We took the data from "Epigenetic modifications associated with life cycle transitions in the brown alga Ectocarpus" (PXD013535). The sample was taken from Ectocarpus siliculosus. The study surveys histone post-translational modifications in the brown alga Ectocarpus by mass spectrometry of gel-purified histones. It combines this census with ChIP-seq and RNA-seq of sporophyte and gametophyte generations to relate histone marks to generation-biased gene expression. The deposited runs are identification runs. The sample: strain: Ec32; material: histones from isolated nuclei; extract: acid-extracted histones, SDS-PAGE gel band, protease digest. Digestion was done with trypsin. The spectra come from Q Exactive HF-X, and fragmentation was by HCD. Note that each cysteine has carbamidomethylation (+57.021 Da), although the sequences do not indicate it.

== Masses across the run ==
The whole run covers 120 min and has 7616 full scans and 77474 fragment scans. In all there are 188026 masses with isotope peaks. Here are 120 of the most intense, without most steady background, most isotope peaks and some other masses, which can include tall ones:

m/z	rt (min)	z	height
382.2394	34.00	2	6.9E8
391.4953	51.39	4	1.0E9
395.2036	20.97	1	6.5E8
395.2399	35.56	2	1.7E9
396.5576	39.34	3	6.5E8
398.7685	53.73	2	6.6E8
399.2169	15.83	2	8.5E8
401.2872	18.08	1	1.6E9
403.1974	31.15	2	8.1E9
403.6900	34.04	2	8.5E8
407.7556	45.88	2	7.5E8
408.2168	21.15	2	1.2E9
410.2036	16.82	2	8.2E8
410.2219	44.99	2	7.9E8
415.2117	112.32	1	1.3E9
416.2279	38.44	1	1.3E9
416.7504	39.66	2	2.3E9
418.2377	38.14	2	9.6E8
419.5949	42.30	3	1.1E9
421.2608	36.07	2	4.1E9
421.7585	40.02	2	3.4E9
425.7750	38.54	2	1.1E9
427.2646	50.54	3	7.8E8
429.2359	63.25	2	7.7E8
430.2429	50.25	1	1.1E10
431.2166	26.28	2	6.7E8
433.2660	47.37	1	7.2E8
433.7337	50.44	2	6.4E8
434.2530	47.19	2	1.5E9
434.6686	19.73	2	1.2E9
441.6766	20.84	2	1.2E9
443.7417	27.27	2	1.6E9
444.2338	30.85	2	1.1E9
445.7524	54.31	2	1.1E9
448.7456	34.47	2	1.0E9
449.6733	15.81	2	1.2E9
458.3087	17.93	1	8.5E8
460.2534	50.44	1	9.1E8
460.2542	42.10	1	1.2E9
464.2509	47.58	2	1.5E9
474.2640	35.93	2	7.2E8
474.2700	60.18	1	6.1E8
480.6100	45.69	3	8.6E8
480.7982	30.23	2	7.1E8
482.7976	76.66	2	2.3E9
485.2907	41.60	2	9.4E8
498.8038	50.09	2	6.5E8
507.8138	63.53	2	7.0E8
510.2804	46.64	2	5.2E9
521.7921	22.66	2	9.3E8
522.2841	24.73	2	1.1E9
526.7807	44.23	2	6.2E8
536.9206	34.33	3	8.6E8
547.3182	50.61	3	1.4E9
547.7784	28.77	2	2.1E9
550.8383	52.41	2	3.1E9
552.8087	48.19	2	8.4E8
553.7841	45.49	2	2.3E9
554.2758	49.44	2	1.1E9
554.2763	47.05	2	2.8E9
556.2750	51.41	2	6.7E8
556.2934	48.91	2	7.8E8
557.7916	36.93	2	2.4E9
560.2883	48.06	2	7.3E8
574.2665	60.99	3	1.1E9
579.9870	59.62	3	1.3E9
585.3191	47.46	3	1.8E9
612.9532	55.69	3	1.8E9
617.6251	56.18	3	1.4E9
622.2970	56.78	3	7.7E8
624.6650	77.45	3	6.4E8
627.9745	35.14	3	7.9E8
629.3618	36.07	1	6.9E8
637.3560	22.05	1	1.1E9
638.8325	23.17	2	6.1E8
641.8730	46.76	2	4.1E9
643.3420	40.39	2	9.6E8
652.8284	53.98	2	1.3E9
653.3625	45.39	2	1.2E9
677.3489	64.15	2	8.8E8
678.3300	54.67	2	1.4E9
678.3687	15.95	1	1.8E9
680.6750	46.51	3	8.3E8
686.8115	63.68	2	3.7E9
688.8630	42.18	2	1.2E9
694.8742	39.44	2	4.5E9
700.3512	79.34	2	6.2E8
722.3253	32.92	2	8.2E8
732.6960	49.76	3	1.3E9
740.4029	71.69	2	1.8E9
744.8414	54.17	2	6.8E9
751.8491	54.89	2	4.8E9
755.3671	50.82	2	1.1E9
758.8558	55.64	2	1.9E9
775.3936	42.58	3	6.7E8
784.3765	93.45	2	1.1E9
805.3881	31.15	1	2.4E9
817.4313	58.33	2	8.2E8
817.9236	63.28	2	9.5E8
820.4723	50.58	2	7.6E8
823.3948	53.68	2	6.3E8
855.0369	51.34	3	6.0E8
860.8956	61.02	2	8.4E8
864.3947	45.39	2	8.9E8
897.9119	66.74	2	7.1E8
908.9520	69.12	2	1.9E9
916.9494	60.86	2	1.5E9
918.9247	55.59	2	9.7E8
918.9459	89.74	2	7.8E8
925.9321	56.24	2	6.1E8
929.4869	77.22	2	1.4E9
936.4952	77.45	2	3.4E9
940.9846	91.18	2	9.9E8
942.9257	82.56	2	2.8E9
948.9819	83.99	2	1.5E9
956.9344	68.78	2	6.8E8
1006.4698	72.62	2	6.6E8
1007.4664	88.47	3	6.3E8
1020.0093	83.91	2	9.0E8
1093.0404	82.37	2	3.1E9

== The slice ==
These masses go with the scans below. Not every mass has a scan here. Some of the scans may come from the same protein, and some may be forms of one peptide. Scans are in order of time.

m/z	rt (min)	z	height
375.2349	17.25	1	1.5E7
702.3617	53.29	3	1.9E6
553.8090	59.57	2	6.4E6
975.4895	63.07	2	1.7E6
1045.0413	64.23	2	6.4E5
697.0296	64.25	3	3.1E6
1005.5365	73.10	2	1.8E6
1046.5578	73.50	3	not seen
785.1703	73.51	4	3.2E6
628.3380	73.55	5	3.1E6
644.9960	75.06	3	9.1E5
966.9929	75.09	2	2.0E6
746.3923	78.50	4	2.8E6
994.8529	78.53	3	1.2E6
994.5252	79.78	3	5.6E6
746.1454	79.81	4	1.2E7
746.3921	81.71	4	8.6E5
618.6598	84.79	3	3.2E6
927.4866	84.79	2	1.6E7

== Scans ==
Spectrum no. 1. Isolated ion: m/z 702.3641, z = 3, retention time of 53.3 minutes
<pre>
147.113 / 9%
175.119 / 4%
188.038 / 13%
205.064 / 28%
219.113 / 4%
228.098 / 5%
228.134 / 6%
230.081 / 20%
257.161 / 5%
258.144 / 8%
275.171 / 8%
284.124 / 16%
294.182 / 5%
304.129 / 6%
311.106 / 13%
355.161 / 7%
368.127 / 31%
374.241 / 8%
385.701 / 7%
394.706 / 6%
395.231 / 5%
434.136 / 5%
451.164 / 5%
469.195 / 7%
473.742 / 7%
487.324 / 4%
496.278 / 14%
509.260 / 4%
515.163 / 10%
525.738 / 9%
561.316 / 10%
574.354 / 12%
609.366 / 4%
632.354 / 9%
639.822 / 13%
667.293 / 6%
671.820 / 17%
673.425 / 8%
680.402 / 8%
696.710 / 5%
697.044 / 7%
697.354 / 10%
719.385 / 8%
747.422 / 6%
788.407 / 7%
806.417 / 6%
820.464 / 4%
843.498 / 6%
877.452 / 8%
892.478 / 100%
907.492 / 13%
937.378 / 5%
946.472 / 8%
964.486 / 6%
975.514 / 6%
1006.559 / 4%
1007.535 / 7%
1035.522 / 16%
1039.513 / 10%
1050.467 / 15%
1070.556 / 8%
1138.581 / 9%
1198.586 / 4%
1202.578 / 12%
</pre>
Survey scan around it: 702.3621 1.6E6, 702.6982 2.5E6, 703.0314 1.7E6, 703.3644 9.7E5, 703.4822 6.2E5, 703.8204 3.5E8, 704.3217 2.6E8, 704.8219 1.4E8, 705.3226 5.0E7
Candidates, best first:
  RGYLAASSASAYSM[+15.9949]VSLVQK (0.99)
Protein: Enoyl-(Acyl carrier protein) reductase (Esi_0036_0144, D8LLF7)
Peak identities: y1 = 147.113, y2-H2O = 257.161, y2-NH3 = 258.144, y2 = 275.171, y3 = 374.241, b8-H2O^2+ = 394.706, b10-H2O^2+ = 473.742, y4 = 487.324, b11-H2O^2+ = 509.260, b5 = 561.316, y5 = 574.354, b6 = 632.354, y6 = 673.425, b7 = 719.385, b8-H2O = 788.407, b8 = 806.417, y7 = 820.464, y8-CH4SO = 843.498, b9 = 877.452, y8 = 907.492, y18^2+ = 946.472, b10 = 964.486, y9-CH4SO = 1006.559, b11 = 1035.522, y9 = 1070.556, b12 = 1198.586

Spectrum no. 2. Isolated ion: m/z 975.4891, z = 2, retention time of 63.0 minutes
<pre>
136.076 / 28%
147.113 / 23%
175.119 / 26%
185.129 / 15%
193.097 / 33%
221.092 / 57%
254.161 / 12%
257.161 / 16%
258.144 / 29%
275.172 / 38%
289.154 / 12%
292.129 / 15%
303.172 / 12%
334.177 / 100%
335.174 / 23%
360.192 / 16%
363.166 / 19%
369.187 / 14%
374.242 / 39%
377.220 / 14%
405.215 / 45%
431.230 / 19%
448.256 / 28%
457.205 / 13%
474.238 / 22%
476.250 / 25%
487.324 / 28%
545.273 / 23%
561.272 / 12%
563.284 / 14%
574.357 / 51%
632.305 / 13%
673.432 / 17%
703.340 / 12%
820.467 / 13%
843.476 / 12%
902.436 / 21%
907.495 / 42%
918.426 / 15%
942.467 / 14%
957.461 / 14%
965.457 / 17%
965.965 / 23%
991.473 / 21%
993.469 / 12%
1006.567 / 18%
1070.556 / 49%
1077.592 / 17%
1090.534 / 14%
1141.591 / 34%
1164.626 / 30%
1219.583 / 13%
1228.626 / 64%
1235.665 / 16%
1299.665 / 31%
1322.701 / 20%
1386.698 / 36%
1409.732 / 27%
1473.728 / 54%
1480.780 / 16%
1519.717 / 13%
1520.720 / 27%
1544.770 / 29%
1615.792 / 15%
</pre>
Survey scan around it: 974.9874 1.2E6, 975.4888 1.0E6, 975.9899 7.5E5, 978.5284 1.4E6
Candidates, best first:
  GYLAASSASAYSM[+15.9949]VSLVQK via the M+1 peak (0.99)
Protein: Enoyl-(Acyl carrier protein) reductase (Esi_0036_0144, D8LLF7)
Peak identities: immonium Y = 136.076, y1 = 147.113, internal LA = 185.129, a2 = 193.097, b2 = 221.092, y2-H2O = 257.161, y2-NH3 = 258.144, y2 = 275.172, b3 = 334.177, y3 = 374.242, a4 = 377.220, b4 = 405.215, a5 = 448.256, b5 = 476.250, y4 = 487.324, b6-H2O = 545.273, b6 = 563.284, y5 = 574.357, b7-H2O = 632.305, y6 = 673.432, b8-H2O = 703.340, y7 = 820.467, y8 = 907.495, y9 = 1070.556, y10-CH4SO = 1077.592, y10 = 1141.591, y11-CH4SO = 1164.626, y11 = 1228.626, y12-CH4SO = 1235.665, y12 = 1299.665, y13-CH4SO = 1322.701, y13 = 1386.698, y14-CH4SO = 1409.732, y14 = 1473.728, y15 = 1544.770, y16 = 1615.792

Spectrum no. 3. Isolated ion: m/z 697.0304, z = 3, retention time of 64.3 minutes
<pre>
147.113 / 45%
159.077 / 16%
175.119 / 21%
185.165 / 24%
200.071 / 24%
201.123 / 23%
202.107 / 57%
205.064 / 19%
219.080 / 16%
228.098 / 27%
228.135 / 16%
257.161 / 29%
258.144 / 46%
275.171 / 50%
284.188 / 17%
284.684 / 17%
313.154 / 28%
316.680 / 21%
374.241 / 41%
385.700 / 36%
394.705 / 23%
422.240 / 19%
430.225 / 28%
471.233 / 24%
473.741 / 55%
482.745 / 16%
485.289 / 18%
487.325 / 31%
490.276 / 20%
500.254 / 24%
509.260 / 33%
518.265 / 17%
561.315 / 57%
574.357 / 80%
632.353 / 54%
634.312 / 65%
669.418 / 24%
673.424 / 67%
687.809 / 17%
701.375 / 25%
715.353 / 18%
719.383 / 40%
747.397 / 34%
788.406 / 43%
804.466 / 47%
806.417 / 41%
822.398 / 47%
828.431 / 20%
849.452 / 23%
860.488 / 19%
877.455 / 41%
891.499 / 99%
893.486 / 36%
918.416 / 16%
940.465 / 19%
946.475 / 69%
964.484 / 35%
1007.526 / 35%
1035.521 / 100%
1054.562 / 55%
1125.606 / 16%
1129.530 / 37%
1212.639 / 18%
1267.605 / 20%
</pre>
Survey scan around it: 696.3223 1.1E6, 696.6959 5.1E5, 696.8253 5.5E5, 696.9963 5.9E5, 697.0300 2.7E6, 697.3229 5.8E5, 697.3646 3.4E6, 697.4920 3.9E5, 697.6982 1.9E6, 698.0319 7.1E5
Relative to scan 1, the neutral mass is about 16.00 Da lighter. Recurring here: that scan's b10, b11, y1, y2, y3, y4, y5 and y6. Moved by the same mass: scan 1's y7 to 804.466, y8 to 891.499, y9 to 1054.562.
Candidates, best first:
  RGYLAASSASAYSMVSLVQK (0.99)
Protein: Enoyl-(Acyl carrier protein) reductase (Esi_0036_0144, D8LLF7)
Peak identities: y1 = 147.113, internal AS = 159.077, internal SL = 201.123, internal SM = 219.080, internal VQ = 228.135, y2-H2O = 257.161, y2-NH3 = 258.144, y2 = 275.171, b6^2+ = 316.680, y3 = 374.241, b8-H2O^2+ = 394.705, b9-H2O^2+ = 430.225, b10-H2O^2+ = 473.741, b10^2+ = 482.745, y4 = 487.325, b4 = 490.276, b11-H2O^2+ = 509.260, b11^2+ = 518.265, b5 = 561.315, y5 = 574.357, b6 = 632.353, b13-H2O^2+ = 634.312, y6 = 673.424, b7-H2O = 701.375, b7 = 719.383, b8-H2O = 788.406, y7 = 804.466, b8 = 806.417, b9 = 877.455, y8 = 891.499, b10-H2O = 946.475, b10 = 964.484, a11 = 1007.526, b11 = 1035.521, y9 = 1054.562, y10 = 1125.606, y11 = 1212.639, b13-H2O = 1267.605

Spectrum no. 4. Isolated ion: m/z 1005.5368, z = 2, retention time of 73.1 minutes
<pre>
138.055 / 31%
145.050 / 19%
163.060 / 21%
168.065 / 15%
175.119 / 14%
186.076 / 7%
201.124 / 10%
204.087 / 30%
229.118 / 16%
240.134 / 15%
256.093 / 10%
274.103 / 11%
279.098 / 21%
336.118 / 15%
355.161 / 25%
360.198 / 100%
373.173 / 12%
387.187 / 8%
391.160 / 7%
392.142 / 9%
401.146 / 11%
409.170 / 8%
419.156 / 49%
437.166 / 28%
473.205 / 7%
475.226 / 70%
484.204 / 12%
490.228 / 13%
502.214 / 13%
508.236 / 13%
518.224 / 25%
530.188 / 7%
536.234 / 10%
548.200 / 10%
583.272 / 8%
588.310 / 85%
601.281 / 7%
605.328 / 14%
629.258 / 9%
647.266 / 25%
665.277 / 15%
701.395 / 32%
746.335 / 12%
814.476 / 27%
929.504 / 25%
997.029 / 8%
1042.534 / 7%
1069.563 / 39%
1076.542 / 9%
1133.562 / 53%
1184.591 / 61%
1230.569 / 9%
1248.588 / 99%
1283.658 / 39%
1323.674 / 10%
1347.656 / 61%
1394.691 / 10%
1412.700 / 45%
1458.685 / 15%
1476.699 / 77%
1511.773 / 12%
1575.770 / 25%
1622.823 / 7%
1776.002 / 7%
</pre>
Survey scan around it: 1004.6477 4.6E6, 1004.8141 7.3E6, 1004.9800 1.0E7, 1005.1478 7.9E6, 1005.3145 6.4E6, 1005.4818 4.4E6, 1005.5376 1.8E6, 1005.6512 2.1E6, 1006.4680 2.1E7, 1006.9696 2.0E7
Candidates, best first:
  RYAGLSGFTIQEVAEQIK (0.60)
  VTTVPVPDAAHGM[+15.9949]SVSLRR via the M+1 peak (0.10)
Protein: Enoyl-(Acyl carrier protein) reductase (Esi_0036_0144, D8LLF7), if the peptide is right
Peak identities (first sequence): prec-NH3^2+ = 997.029, b12 = 1323.674, b15 = 1622.823
Looks chimeric with: YDGTVEVDGM[+15.9949]DLILDGQR, 2+, precursor 1006.47. Ions: y1 = 175.119, b2 = 279.098, b3 = 336.118, y3 = 360.198, b4 = 437.166, y4 = 475.226, b5 = 536.234, y5 = 588.310, b6 = 665.277, y6 = 701.395, y7 = 814.476, y8 = 929.504, y9 = 1076.542, y10 = 1133.562, y11 = 1248.588, y12 = 1347.656, y13 = 1476.699, y14 = 1575.770

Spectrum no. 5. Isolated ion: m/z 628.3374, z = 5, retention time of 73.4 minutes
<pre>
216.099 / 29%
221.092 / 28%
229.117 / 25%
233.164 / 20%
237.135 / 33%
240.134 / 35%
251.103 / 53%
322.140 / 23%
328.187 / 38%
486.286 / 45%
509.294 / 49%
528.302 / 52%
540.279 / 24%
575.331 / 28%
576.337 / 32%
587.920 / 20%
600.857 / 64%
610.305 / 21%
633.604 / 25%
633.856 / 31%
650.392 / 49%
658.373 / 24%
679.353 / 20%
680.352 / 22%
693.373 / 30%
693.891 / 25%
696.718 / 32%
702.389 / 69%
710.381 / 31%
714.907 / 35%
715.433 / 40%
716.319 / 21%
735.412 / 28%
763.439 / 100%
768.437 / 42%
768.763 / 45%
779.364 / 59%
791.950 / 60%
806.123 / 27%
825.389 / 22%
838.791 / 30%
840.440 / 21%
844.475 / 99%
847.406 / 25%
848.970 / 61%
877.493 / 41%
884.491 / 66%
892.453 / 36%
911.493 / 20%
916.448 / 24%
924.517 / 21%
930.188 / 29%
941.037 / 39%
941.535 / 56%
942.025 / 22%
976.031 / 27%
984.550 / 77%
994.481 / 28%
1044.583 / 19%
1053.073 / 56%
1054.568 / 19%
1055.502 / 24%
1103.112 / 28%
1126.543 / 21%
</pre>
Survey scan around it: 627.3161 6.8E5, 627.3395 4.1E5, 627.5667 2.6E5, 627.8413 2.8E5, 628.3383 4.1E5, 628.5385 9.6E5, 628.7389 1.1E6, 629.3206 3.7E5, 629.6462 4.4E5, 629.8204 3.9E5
Candidates, best first:
  ADYGTVDIVVHSLANGPEVTKPLLETSRR (0.99)
Protein: Enoyl-(Acyl carrier protein) reductase (Esi_0036_0144, D8LLF7)
Peak identities: internal YG = 221.092, internal DI = 229.117, internal VH = 237.135, a3 = 322.140, internal VDI = 328.187, y8^2+ = 486.286, y13^3+ = 509.294, y14^3+ = 528.302, y10^2+ = 600.857, y11^2+ = 650.392, y19^3+ = 702.389, y12^2+ = 714.907, y20^3+ = 735.412, y13^2+ = 763.439, y21^3+ = 768.437, y14^2+ = 791.950, y22^3+ = 806.123, y23^3+ = 844.475, y15^2+ = 848.970, y24^3+ = 877.493, y16^2+ = 884.491, b9-H2O = 916.448, y26^3+ = 930.188, y17^2+ = 941.037, y17^2+ 13C = 941.535, y18-NH3^2+ = 976.031, y18^2+ = 984.550, y19^2+ = 1053.073

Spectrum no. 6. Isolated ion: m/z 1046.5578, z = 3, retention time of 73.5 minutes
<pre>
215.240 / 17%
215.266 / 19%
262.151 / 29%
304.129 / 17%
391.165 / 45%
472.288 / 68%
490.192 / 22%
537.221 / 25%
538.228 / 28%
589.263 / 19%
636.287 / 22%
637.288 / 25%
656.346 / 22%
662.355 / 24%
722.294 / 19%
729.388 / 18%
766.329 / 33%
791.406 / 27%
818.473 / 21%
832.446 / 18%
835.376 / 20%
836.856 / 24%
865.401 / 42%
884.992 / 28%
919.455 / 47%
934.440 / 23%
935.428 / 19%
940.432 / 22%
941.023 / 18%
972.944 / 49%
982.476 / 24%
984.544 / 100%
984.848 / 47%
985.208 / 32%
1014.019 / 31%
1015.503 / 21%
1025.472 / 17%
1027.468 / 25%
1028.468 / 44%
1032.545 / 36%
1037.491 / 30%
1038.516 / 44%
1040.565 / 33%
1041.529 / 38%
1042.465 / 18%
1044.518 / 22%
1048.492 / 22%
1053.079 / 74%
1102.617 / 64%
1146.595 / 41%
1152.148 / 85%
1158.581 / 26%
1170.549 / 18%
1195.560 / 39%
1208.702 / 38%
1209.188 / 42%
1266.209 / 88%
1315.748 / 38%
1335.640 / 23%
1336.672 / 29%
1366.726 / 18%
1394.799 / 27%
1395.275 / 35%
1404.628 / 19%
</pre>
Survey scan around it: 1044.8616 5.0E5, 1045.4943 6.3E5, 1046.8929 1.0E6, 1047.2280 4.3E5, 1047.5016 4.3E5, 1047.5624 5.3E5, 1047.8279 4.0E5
The same neutral mass as scan 5, in a different charge state and at about the same time. Shared peaks include scan 5's y17^2+, y18^2+ and y19^2+.
Candidates, best first:
  ADYGTVDIVVHSLANGPEVTKPLLETSRR (0.90)
Protein: Enoyl-(Acyl carrier protein) reductase (Esi_0036_0144, D8LLF7)
Peak identities: b5-H2O = 490.192, b6-H2O = 589.263, b7 = 722.294, b8 = 835.376, b9 = 934.440, y17^2+ = 941.023, y18^2+ = 984.544, b10-H2O = 1015.503, prec-H2O^3+ = 1040.565, y19^2+ = 1053.079, y20^2+ = 1102.617, y21^2+ = 1152.148, y22^2+ = 1208.702, y23^2+ = 1266.209, y24^2+ = 1315.748

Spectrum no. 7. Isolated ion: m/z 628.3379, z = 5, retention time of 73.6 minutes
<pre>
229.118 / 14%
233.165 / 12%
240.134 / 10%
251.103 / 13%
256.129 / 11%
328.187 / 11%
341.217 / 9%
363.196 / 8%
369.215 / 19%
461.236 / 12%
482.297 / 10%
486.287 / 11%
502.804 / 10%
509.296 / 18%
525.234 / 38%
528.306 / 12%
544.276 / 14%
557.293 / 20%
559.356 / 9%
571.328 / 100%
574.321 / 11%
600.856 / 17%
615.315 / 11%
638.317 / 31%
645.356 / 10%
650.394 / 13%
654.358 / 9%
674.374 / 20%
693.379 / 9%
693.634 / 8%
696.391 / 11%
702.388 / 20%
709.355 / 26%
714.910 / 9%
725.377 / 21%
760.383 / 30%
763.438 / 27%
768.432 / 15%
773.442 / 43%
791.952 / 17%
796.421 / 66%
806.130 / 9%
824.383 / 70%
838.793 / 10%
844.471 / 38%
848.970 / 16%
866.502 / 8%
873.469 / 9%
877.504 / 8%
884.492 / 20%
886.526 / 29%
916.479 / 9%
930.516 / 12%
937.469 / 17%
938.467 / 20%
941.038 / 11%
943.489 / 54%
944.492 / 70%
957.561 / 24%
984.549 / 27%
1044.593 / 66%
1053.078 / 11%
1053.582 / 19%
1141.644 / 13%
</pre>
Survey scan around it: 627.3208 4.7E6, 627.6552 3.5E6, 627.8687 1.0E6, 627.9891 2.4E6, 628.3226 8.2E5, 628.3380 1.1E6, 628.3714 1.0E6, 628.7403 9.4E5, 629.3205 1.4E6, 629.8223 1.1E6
The same neutral mass as scan 6, in a different charge state and at about the same time. The peaks in common include that scan's y17^2+, y18^2+ and y19^2+.
Candidates, best first:
  ADYGTVDIVVHSLANGPEVTKPLLETSRR (0.99)
Protein: Enoyl-(Acyl carrier protein) reductase (Esi_0036_0144, D8LLF7)
Peak identities: internal VDI = 328.187, y8^2+ = 486.287, y13^3+ = 509.296, y14^3+ = 528.306, y10^2+ = 600.856, y11^2+ = 650.394, y19^3+ = 702.388, y12^2+ = 714.910, y13^2+ = 763.438, y21^3+ = 768.432, y14^2+ = 791.952, y22^3+ = 806.130, y23^3+ = 844.471, y15^2+ = 848.970, y24^3+ = 877.504, y16^2+ = 884.492, y17^2+ = 941.038, y18^2+ = 984.549, y19^2+ = 1053.078, y19^2+ 13C = 1053.582
Looks chimeric with: LPSAIVDAVLEK, 2+, precursor 627.87. Ions: b4 = 369.215, b5 = 482.297, y6 = 674.374, b7 = 696.391, y7 = 773.442, b9 = 866.502, y8 = 886.526, y9 = 957.561, y10 = 1044.593, y11 = 1141.644

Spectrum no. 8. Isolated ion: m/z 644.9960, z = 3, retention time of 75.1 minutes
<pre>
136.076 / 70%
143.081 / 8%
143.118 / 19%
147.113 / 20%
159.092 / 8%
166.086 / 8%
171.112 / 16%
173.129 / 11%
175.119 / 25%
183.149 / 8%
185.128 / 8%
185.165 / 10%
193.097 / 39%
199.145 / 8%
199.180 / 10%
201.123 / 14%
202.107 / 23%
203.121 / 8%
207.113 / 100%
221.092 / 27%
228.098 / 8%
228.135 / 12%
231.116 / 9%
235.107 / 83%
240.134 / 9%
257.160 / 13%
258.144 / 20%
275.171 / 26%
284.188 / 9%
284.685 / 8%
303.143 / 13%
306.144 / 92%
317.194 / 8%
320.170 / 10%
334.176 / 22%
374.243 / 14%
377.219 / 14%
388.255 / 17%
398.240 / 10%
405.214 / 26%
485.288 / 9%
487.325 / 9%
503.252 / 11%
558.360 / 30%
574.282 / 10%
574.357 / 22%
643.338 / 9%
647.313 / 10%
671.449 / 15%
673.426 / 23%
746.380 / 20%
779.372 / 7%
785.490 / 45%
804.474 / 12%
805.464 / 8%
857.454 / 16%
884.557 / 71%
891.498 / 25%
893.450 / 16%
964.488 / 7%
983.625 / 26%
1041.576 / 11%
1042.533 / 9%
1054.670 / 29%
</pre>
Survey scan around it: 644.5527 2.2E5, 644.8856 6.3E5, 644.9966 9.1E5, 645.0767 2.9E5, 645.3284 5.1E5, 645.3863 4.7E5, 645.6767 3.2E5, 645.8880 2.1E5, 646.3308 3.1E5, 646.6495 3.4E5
Compared with scan 3, the neutral mass is about 156.10 Da lighter. Recurring here: scan 3's y1, y2, y3, y4, y5, y6, y7 and y8. Moved by the same mass: scan 3's b4 to 334.176 (b3 here), b5 to 405.214 (b4 here).
Candidates, best first:
  GYLAASSASAYSMVSLVQK (0.99)
Protein: Enoyl-(Acyl carrier protein) reductase (Esi_0036_0144, D8LLF7)
Peak identities: immonium Y = 136.076, y1 = 147.113, a2 = 193.097, b2 = 221.092, y2-H2O = 257.160, y2-NH3 = 258.144, y2 = 275.171, b3 = 334.176, y3 = 374.243, a4 = 377.219, b4 = 405.214, y4 = 487.325, y5 = 574.357, y6 = 673.426, y7 = 804.474, y8 = 891.498

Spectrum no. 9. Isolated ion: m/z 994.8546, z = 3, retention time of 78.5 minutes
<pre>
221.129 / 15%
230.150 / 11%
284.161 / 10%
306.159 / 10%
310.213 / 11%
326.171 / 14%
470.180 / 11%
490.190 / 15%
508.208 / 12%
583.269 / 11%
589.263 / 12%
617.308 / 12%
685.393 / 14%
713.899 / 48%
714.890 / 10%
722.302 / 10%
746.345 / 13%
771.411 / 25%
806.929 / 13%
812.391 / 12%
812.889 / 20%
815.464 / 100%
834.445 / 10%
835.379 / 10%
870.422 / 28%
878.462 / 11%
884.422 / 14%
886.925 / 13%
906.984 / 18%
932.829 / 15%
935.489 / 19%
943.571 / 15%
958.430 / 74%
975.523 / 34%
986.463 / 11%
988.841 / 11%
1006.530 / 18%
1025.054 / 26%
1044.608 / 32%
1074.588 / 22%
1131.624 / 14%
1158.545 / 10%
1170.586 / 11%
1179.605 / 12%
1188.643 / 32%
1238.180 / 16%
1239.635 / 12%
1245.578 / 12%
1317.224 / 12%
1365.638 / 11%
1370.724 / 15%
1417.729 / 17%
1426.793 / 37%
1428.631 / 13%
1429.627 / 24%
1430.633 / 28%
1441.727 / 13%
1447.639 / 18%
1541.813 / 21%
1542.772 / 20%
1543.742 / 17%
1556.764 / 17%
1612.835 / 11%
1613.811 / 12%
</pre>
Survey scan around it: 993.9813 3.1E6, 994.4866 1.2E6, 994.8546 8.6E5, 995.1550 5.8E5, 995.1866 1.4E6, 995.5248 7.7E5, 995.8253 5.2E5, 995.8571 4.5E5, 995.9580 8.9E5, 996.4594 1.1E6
Relative to scan 5, the neutral mass is about 155.11 Da lighter. Shifted by that mass, divided by the ion's charge: that scan's y15^2+ to 771.411 (y14^2+ here), y16^2+ to 806.929 (y15^2+ here), y18^2+ to 906.984 (y17^2+ here), y19^2+ to 975.523 (y18^2+ here).
Candidates, best first:
  ADYGTVDIVVHSLAN[+0.9840]GPEVTKPLLETSR (0.99)
Protein: Enoyl-(Acyl carrier protein) reductase (Esi_0036_0144, D8LLF7)
Peak identities: internal TK = 230.150, internal PEV = 326.171, b5-H2O = 490.190, b5 = 508.208, b6-H2O = 589.263, y12^2+ = 685.393, y13^2+ = 713.899, b7 = 722.302, y14^2+ = 771.411, y15^2+ = 806.929, y7 = 815.464, b8 = 835.379, y17^2+ = 906.984, y26^3+ = 932.829, y8 = 943.571, y18^2+ = 975.523, prec-H2O^3+ = 988.841, y19^2+ = 1025.054, y9 = 1044.608, y20^2+ = 1074.588, b11 = 1170.586, y22^2+ = 1188.643, y23^2+ = 1238.180, y25^2+ = 1317.224, y13 = 1426.793, b14 = 1441.727, y14 = 1541.813, b15 = 1556.764, y15 = 1612.835, b16 = 1613.811

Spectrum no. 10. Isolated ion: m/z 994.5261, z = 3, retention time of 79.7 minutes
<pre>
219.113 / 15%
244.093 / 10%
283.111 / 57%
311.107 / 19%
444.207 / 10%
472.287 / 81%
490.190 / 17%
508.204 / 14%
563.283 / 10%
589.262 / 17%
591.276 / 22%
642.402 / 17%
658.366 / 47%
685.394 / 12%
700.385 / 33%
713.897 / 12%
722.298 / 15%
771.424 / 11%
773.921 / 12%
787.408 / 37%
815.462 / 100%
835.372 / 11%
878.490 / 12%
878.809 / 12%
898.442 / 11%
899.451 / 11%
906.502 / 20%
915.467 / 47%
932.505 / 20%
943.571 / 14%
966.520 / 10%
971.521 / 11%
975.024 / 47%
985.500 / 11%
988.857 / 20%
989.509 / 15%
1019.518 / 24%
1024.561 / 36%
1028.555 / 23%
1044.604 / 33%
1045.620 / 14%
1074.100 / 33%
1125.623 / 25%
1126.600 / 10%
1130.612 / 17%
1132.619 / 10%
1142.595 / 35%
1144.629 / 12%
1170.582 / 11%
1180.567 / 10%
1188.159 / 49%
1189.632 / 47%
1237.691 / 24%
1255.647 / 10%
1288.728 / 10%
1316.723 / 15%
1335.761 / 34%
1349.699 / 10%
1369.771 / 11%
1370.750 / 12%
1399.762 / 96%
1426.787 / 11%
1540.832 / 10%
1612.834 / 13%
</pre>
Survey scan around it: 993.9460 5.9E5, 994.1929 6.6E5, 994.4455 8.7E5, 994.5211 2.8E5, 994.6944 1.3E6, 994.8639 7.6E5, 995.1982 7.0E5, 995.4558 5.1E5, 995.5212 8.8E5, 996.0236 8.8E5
Compared with scan 9, this peptide measures about 0.99 Da lighter. The peaks in common include scan 9's b8, b11, y7, y8, y9, y12^2+, y13 and y13^2+. Moved by the same mass, divided by the ion's charge: scan 9's y14 to 1540.832, y17^2+ to 906.502, y18^2+ to 975.024, y19^2+ to 1024.561, y20^2+ to 1074.100.
Candidates, best first:
  ADYGTVDIVVHSLANGPEVTKPLLETSR (0.99)
Protein: Enoyl-(Acyl carrier protein) reductase (Esi_0036_0144, D8LLF7)
Peak identities: y8^2+ = 472.287, b5-H2O = 490.190, b5 = 508.204, b6-H2O = 589.262, y12^2+ = 685.394, y6-H2O = 700.385, y13^2+ = 713.897, b7 = 722.298, y7 = 815.462, b8 = 835.372, y17^2+ = 906.502, y26^3+ = 932.505, y8 = 943.571, y18-NH3^2+ = 966.520, y18^2+ = 975.024, prec-NH3^3+ = 988.857, y19^2+ = 1024.561, y9 = 1044.604, y20^2+ = 1074.100, b11 = 1170.582, y22^2+ = 1188.159, y23^2+ = 1237.691, y25^2+ = 1316.723, y12 = 1369.771, y13 = 1426.787, y14 = 1540.832

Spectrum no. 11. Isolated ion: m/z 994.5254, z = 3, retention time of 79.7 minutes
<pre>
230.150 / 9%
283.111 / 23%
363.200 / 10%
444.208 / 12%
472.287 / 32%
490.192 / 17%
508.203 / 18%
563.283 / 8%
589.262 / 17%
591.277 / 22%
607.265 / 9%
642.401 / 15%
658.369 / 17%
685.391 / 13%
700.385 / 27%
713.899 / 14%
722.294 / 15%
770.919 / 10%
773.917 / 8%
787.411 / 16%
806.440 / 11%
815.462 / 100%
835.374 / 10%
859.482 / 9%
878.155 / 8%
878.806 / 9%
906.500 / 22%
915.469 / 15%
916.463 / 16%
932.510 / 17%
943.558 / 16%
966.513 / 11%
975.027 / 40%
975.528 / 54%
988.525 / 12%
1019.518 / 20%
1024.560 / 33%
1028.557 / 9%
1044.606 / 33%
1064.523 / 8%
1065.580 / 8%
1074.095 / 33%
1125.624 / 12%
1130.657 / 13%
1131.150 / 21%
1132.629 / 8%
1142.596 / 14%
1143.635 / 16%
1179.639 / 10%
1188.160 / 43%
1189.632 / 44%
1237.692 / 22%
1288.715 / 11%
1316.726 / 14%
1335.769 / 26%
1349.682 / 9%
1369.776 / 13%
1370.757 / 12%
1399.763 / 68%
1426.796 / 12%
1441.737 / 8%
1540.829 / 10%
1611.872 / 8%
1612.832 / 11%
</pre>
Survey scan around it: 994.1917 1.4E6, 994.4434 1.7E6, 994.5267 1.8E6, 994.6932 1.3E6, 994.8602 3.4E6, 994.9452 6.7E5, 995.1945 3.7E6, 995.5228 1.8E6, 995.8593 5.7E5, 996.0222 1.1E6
Same precursor as scan 10 and at about the same time. Shared peaks include that scan's y17^2+, y18^2+, y19^2+, y20^2+, y22^2+, y23^2+, y25^2+ and y26^3+.
Candidates, best first:
  ADYGTVDIVVHSLANGPEVTKPLLETSR (0.99)
Protein: Enoyl-(Acyl carrier protein) reductase (Esi_0036_0144, D8LLF7)
Peak identities: internal TK = 230.150, y3 = 363.200, y8^2+ = 472.287, b5-H2O = 490.192, b5 = 508.203, b6-H2O = 589.262, b6 = 607.265, y12^2+ = 685.391, y13^2+ = 713.899, b7 = 722.294, y14^2+ = 770.919, y15^2+ = 806.440, y7 = 815.462, b8 = 835.374, y25^3+ = 878.155, y17^2+ = 906.500, y26^3+ = 932.510, y8 = 943.558, y18-NH3^2+ = 966.513, y18^2+ = 975.027, y18^2+ 13C = 975.528, prec-H2O^3+ = 988.525, y19^2+ = 1024.560, y9 = 1044.606, y20-NH3^2+ = 1065.580, y20^2+ = 1074.095, y22-NH3^2+ = 1179.639, y22^2+ = 1188.160, y23^2+ = 1237.692, y25^2+ = 1316.726, y12 = 1369.776, y13 = 1426.796, b14 = 1441.737, y14 = 1540.829, y15 = 1611.872

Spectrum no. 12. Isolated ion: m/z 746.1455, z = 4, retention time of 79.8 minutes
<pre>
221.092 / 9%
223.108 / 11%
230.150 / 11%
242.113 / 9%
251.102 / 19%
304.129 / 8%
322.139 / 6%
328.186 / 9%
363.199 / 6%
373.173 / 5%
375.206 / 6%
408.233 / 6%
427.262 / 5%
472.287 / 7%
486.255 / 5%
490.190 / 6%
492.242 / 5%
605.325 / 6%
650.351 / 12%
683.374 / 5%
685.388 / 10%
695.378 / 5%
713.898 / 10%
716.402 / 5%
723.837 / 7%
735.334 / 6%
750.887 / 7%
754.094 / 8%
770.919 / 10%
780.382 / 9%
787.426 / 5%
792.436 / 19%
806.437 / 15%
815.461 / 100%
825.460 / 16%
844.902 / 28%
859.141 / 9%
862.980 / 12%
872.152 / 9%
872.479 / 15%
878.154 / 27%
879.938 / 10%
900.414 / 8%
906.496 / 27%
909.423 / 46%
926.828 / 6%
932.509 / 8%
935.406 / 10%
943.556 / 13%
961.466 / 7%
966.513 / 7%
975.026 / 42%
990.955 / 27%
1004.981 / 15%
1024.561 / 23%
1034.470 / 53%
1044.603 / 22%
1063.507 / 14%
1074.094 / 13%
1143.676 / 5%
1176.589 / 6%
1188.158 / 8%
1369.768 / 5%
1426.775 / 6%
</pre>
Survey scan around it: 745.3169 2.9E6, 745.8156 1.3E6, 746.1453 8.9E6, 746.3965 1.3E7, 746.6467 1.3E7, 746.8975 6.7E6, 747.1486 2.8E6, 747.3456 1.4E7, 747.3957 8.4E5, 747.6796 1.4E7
Same neutral mass as scan 11, in a different charge state and at about the same time. Recurring here: that scan's y15^2+, y17^2+, y18^2+, y19^2+, y20^2+, y22^2+, y25^3+ and y26^3+.
Candidates, best first:
  ADYGTVDIVVHSLANGPEVTKPLLETSR (0.99)
Protein: Enoyl-(Acyl carrier protein) reductase (Esi_0036_0144, D8LLF7)
Peak identities: internal YG = 221.092, internal TK = 230.150, a3 = 322.139, internal VDI = 328.186, y3 = 363.199, internal GTVD = 373.173, y7^2+ = 408.233, y8^2+ = 472.287, b5-H2O = 490.190, y4 = 492.242, y5 = 605.325, y18^3+ = 650.351, y19^3+ = 683.374, y12^2+ = 685.388, y13^2+ = 713.898, y20^3+ = 716.402, y21^3+ = 754.094, y14^2+ = 770.919, y22^3+ = 792.436, y15^2+ = 806.437, y7 = 815.461, y23^3+ = 825.460, y24^3+ = 859.141, y16^2+ = 862.980, y25^3+ = 878.154, y17^2+ = 906.496, y26^3+ = 932.509, y8 = 943.556, y18-NH3^2+ = 966.513, y18^2+ = 975.026, y19^2+ = 1024.561, y9 = 1044.603, y20^2+ = 1074.094, y10 = 1143.676, y22^2+ = 1188.158, y12 = 1369.768

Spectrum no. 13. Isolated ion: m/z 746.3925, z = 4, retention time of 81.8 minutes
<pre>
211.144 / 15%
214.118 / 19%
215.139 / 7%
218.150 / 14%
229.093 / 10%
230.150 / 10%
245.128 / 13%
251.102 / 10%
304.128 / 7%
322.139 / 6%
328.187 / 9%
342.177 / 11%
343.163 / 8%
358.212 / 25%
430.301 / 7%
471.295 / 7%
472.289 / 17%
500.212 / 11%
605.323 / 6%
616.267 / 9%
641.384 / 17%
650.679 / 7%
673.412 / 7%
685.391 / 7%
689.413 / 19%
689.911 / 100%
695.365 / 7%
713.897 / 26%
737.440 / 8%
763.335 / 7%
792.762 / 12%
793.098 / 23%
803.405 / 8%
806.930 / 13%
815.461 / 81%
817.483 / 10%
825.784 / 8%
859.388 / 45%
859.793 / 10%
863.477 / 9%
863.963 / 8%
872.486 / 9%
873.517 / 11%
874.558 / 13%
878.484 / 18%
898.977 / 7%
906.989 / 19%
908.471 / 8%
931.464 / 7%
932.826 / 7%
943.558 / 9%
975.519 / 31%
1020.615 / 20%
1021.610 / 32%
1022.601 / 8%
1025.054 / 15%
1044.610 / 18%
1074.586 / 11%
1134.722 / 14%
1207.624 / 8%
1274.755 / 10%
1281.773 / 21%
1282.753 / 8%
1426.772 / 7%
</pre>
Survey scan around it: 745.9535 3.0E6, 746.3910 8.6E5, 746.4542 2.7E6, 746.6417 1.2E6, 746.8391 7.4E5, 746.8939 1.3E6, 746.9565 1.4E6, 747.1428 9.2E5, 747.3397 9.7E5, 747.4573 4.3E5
The same neutral mass as scan 9, in a different charge state, but 3 min later. Recurring here: scan 9's y13, y13^2+, y15^2+, y17^2+, y18^2+, y19^2+, y20^2+ and y26^3+.
Candidates, best first:
  ADYGTVDIVVHSLAN[+0.9840]GPEVTKPLLETSR (0.98)
Protein: Enoyl-(Acyl carrier protein) reductase (Esi_0036_0144, D8LLF7)
Peak identities: y2-NH3 = 245.128, a3 = 322.139, internal VDI = 328.187, y8^2+ = 472.289, y5 = 605.323, y18^3+ = 650.679, y12^2+ = 685.391, y13^2+ = 713.897, y22^3+ = 792.762, y22^3+ 13C = 793.098, y15^2+ = 806.930, y7 = 815.461, y23^3+ = 825.784, y16^2+ = 863.477, y25^3+ = 878.484, y17^2+ = 906.989, y26^3+ = 932.826, y8 = 943.558, y18^2+ = 975.519, y19^2+ = 1025.054, y9 = 1044.610, y20^2+ = 1074.586, y13 = 1426.772

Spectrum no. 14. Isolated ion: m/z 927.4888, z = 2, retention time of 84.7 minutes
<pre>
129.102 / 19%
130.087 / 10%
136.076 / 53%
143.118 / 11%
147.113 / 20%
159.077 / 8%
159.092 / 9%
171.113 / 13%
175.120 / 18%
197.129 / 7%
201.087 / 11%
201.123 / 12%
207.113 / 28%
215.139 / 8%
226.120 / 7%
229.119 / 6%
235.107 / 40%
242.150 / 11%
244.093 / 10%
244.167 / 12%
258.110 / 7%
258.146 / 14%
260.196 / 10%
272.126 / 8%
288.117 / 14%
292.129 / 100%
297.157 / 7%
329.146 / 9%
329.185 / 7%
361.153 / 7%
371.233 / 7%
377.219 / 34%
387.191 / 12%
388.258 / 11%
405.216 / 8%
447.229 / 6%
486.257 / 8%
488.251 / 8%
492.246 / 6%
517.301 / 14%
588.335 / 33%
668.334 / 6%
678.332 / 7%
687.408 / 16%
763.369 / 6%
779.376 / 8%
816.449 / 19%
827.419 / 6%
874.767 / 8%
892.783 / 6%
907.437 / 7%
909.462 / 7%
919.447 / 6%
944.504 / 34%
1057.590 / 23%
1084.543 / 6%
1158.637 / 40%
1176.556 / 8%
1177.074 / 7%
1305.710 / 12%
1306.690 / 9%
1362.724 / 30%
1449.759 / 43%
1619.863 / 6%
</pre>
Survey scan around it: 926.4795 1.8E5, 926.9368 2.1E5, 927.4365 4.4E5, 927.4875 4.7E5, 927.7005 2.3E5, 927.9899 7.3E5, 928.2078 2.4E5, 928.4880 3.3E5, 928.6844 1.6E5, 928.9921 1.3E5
Candidates, best first:
  YAGLSGFTIQEVAEQIK (0.99)
Protein: Enoyl-(Acyl carrier protein) reductase (Esi_0036_0144, D8LLF7)
Peak identities: y1-H2O = 129.102, y1-NH3 = 130.087, immonium Y = 136.076, internal GL-CO = 143.118, y1 = 147.113, internal GL = 171.113, internal TI-H2O = 197.129, internal AE = 201.087, internal LS = 201.123, a2 = 207.113, internal TI = 215.139, internal EV = 229.119, b2 = 235.107, internal IQ = 242.150, internal QE = 258.110, internal GLS = 258.146, y2 = 260.196, b3 = 292.129, internal AEQ = 329.146, y3-NH3 = 371.233, a4 = 377.219, y3 = 388.258, b4 = 405.216, b5 = 492.246, y4 = 517.301, y5 = 588.335, b7-H2O = 678.332, y6 = 687.408, b8-H2O = 779.376, y7 = 816.449, y8 = 944.504, y9 = 1057.590, y10 = 1158.637, y11 = 1305.710, y12 = 1362.724, y13 = 1449.759, y15 = 1619.863

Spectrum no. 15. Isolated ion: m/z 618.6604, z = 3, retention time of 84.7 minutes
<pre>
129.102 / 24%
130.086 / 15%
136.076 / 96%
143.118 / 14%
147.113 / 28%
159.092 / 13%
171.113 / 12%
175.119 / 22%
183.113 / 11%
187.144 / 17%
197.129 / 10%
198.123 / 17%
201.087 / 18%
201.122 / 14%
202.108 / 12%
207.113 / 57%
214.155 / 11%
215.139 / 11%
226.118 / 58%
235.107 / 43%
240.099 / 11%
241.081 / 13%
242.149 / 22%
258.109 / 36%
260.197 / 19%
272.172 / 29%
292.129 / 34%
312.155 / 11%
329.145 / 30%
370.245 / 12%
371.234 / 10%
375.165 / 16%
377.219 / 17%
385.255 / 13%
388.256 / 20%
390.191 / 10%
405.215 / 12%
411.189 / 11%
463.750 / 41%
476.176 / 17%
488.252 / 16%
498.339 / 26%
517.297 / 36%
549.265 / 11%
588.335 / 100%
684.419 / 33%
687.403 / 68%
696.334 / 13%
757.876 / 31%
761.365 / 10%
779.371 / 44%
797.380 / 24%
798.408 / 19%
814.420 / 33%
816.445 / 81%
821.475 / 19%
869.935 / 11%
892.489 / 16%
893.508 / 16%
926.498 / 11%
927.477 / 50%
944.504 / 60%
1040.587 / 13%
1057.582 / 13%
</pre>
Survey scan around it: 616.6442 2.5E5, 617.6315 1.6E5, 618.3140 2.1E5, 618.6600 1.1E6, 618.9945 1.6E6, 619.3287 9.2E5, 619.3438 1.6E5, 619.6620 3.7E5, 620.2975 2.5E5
Same neutral mass as scan 14, at another charge and at about the same time. Shared peaks include scan 14's y2, y3, y4, y5, y6, y7, y8 and y9.
Candidates, best first:
  YAGLSGFTIQEVAEQIK (0.99)
Protein: Enoyl-(Acyl carrier protein) reductase (Esi_0036_0144, D8LLF7)
Peak identities: y1-H2O = 129.102, y1-NH3 = 130.086, immonium Y = 136.076, internal GL-CO = 143.118, y1 = 147.113, internal GL = 171.113, internal LS-H2O = 183.113, internal TI-CO = 187.144, internal TI-H2O = 197.129, internal AE = 201.087, internal LS = 201.122, a2 = 207.113, internal IQ-CO = 214.155, internal TI = 215.139, b2 = 235.107, internal QE-H2O = 240.099, internal IQ = 242.149, internal QE = 258.109, y2 = 260.197, b3 = 292.129, internal AEQ = 329.145, y3-H2O = 370.245, a4 = 377.219, y3 = 388.256, b4 = 405.215, y8-H2O^2+ = 463.750, y4 = 517.297, b6 = 549.265, y5 = 588.335, y6 = 687.403, b7 = 696.334, b8-H2O = 779.371, b8 = 797.380, y7 = 816.445, y8-H2O = 926.498, y8-NH3 = 927.477, y8 = 944.504, y9 = 1057.582

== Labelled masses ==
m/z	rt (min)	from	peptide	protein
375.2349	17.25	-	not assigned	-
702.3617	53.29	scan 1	RGYLAASSASAYSM[+15.9949]VSLVQK	Enoyl-(Acyl carrier protein) reductase (D8LLF7)
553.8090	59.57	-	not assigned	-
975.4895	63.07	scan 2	GYLAASSASAYSM[+15.9949]VSLVQK via the M+1 peak	Enoyl-(Acyl carrier protein) reductase (D8LLF7)
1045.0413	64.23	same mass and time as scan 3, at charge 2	RGYLAASSASAYSMVSLVQK	Enoyl-(Acyl carrier protein) reductase (D8LLF7)
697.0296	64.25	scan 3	RGYLAASSASAYSMVSLVQK	Enoyl-(Acyl carrier protein) reductase (D8LLF7)
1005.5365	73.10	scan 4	RYAGLSGFTIQEVAEQIK (uncertain)	Enoyl-(Acyl carrier protein) reductase (D8LLF7), if the peptide is right
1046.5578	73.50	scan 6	ADYGTVDIVVHSLANGPEVTKPLLETSRR	Enoyl-(Acyl carrier protein) reductase (D8LLF7)
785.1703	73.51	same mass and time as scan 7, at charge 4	ADYGTVDIVVHSLANGPEVTKPLLETSRR	Enoyl-(Acyl carrier protein) reductase (D8LLF7)
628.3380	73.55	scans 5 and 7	ADYGTVDIVVHSLANGPEVTKPLLETSRR	Enoyl-(Acyl carrier protein) reductase (D8LLF7)
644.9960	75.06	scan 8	GYLAASSASAYSMVSLVQK	Enoyl-(Acyl carrier protein) reductase (D8LLF7)
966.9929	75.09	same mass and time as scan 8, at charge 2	GYLAASSASAYSMVSLVQK	Enoyl-(Acyl carrier protein) reductase (D8LLF7)
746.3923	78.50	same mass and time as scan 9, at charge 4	ADYGTVDIVVHSLAN[+0.9840]GPEVTKPLLETSR	Enoyl-(Acyl carrier protein) reductase (D8LLF7)
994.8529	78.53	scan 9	ADYGTVDIVVHSLAN[+0.9840]GPEVTKPLLETSR	Enoyl-(Acyl carrier protein) reductase (D8LLF7)
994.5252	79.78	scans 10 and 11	ADYGTVDIVVHSLANGPEVTKPLLETSR	Enoyl-(Acyl carrier protein) reductase (D8LLF7)
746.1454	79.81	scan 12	ADYGTVDIVVHSLANGPEVTKPLLETSR	Enoyl-(Acyl carrier protein) reductase (D8LLF7)
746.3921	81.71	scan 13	ADYGTVDIVVHSLAN[+0.9840]GPEVTKPLLETSR	Enoyl-(Acyl carrier protein) reductase (D8LLF7)
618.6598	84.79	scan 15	YAGLSGFTIQEVAEQIK	Enoyl-(Acyl carrier protein) reductase (D8LLF7)
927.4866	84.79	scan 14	YAGLSGFTIQEVAEQIK	Enoyl-(Acyl carrier protein) reductase (D8LLF7)

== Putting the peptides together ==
- Scans 1, 2, 3, 5, 6, 7, 8, 9, 10, 11, 12, 13, 14 and 15: 5 peptides of Enoyl-(Acyl carrier protein) reductase (Esi_0036_0144, D8LLF7). These scans cover residues 153-217 of its 362 residues. Scan 4 may belong here too.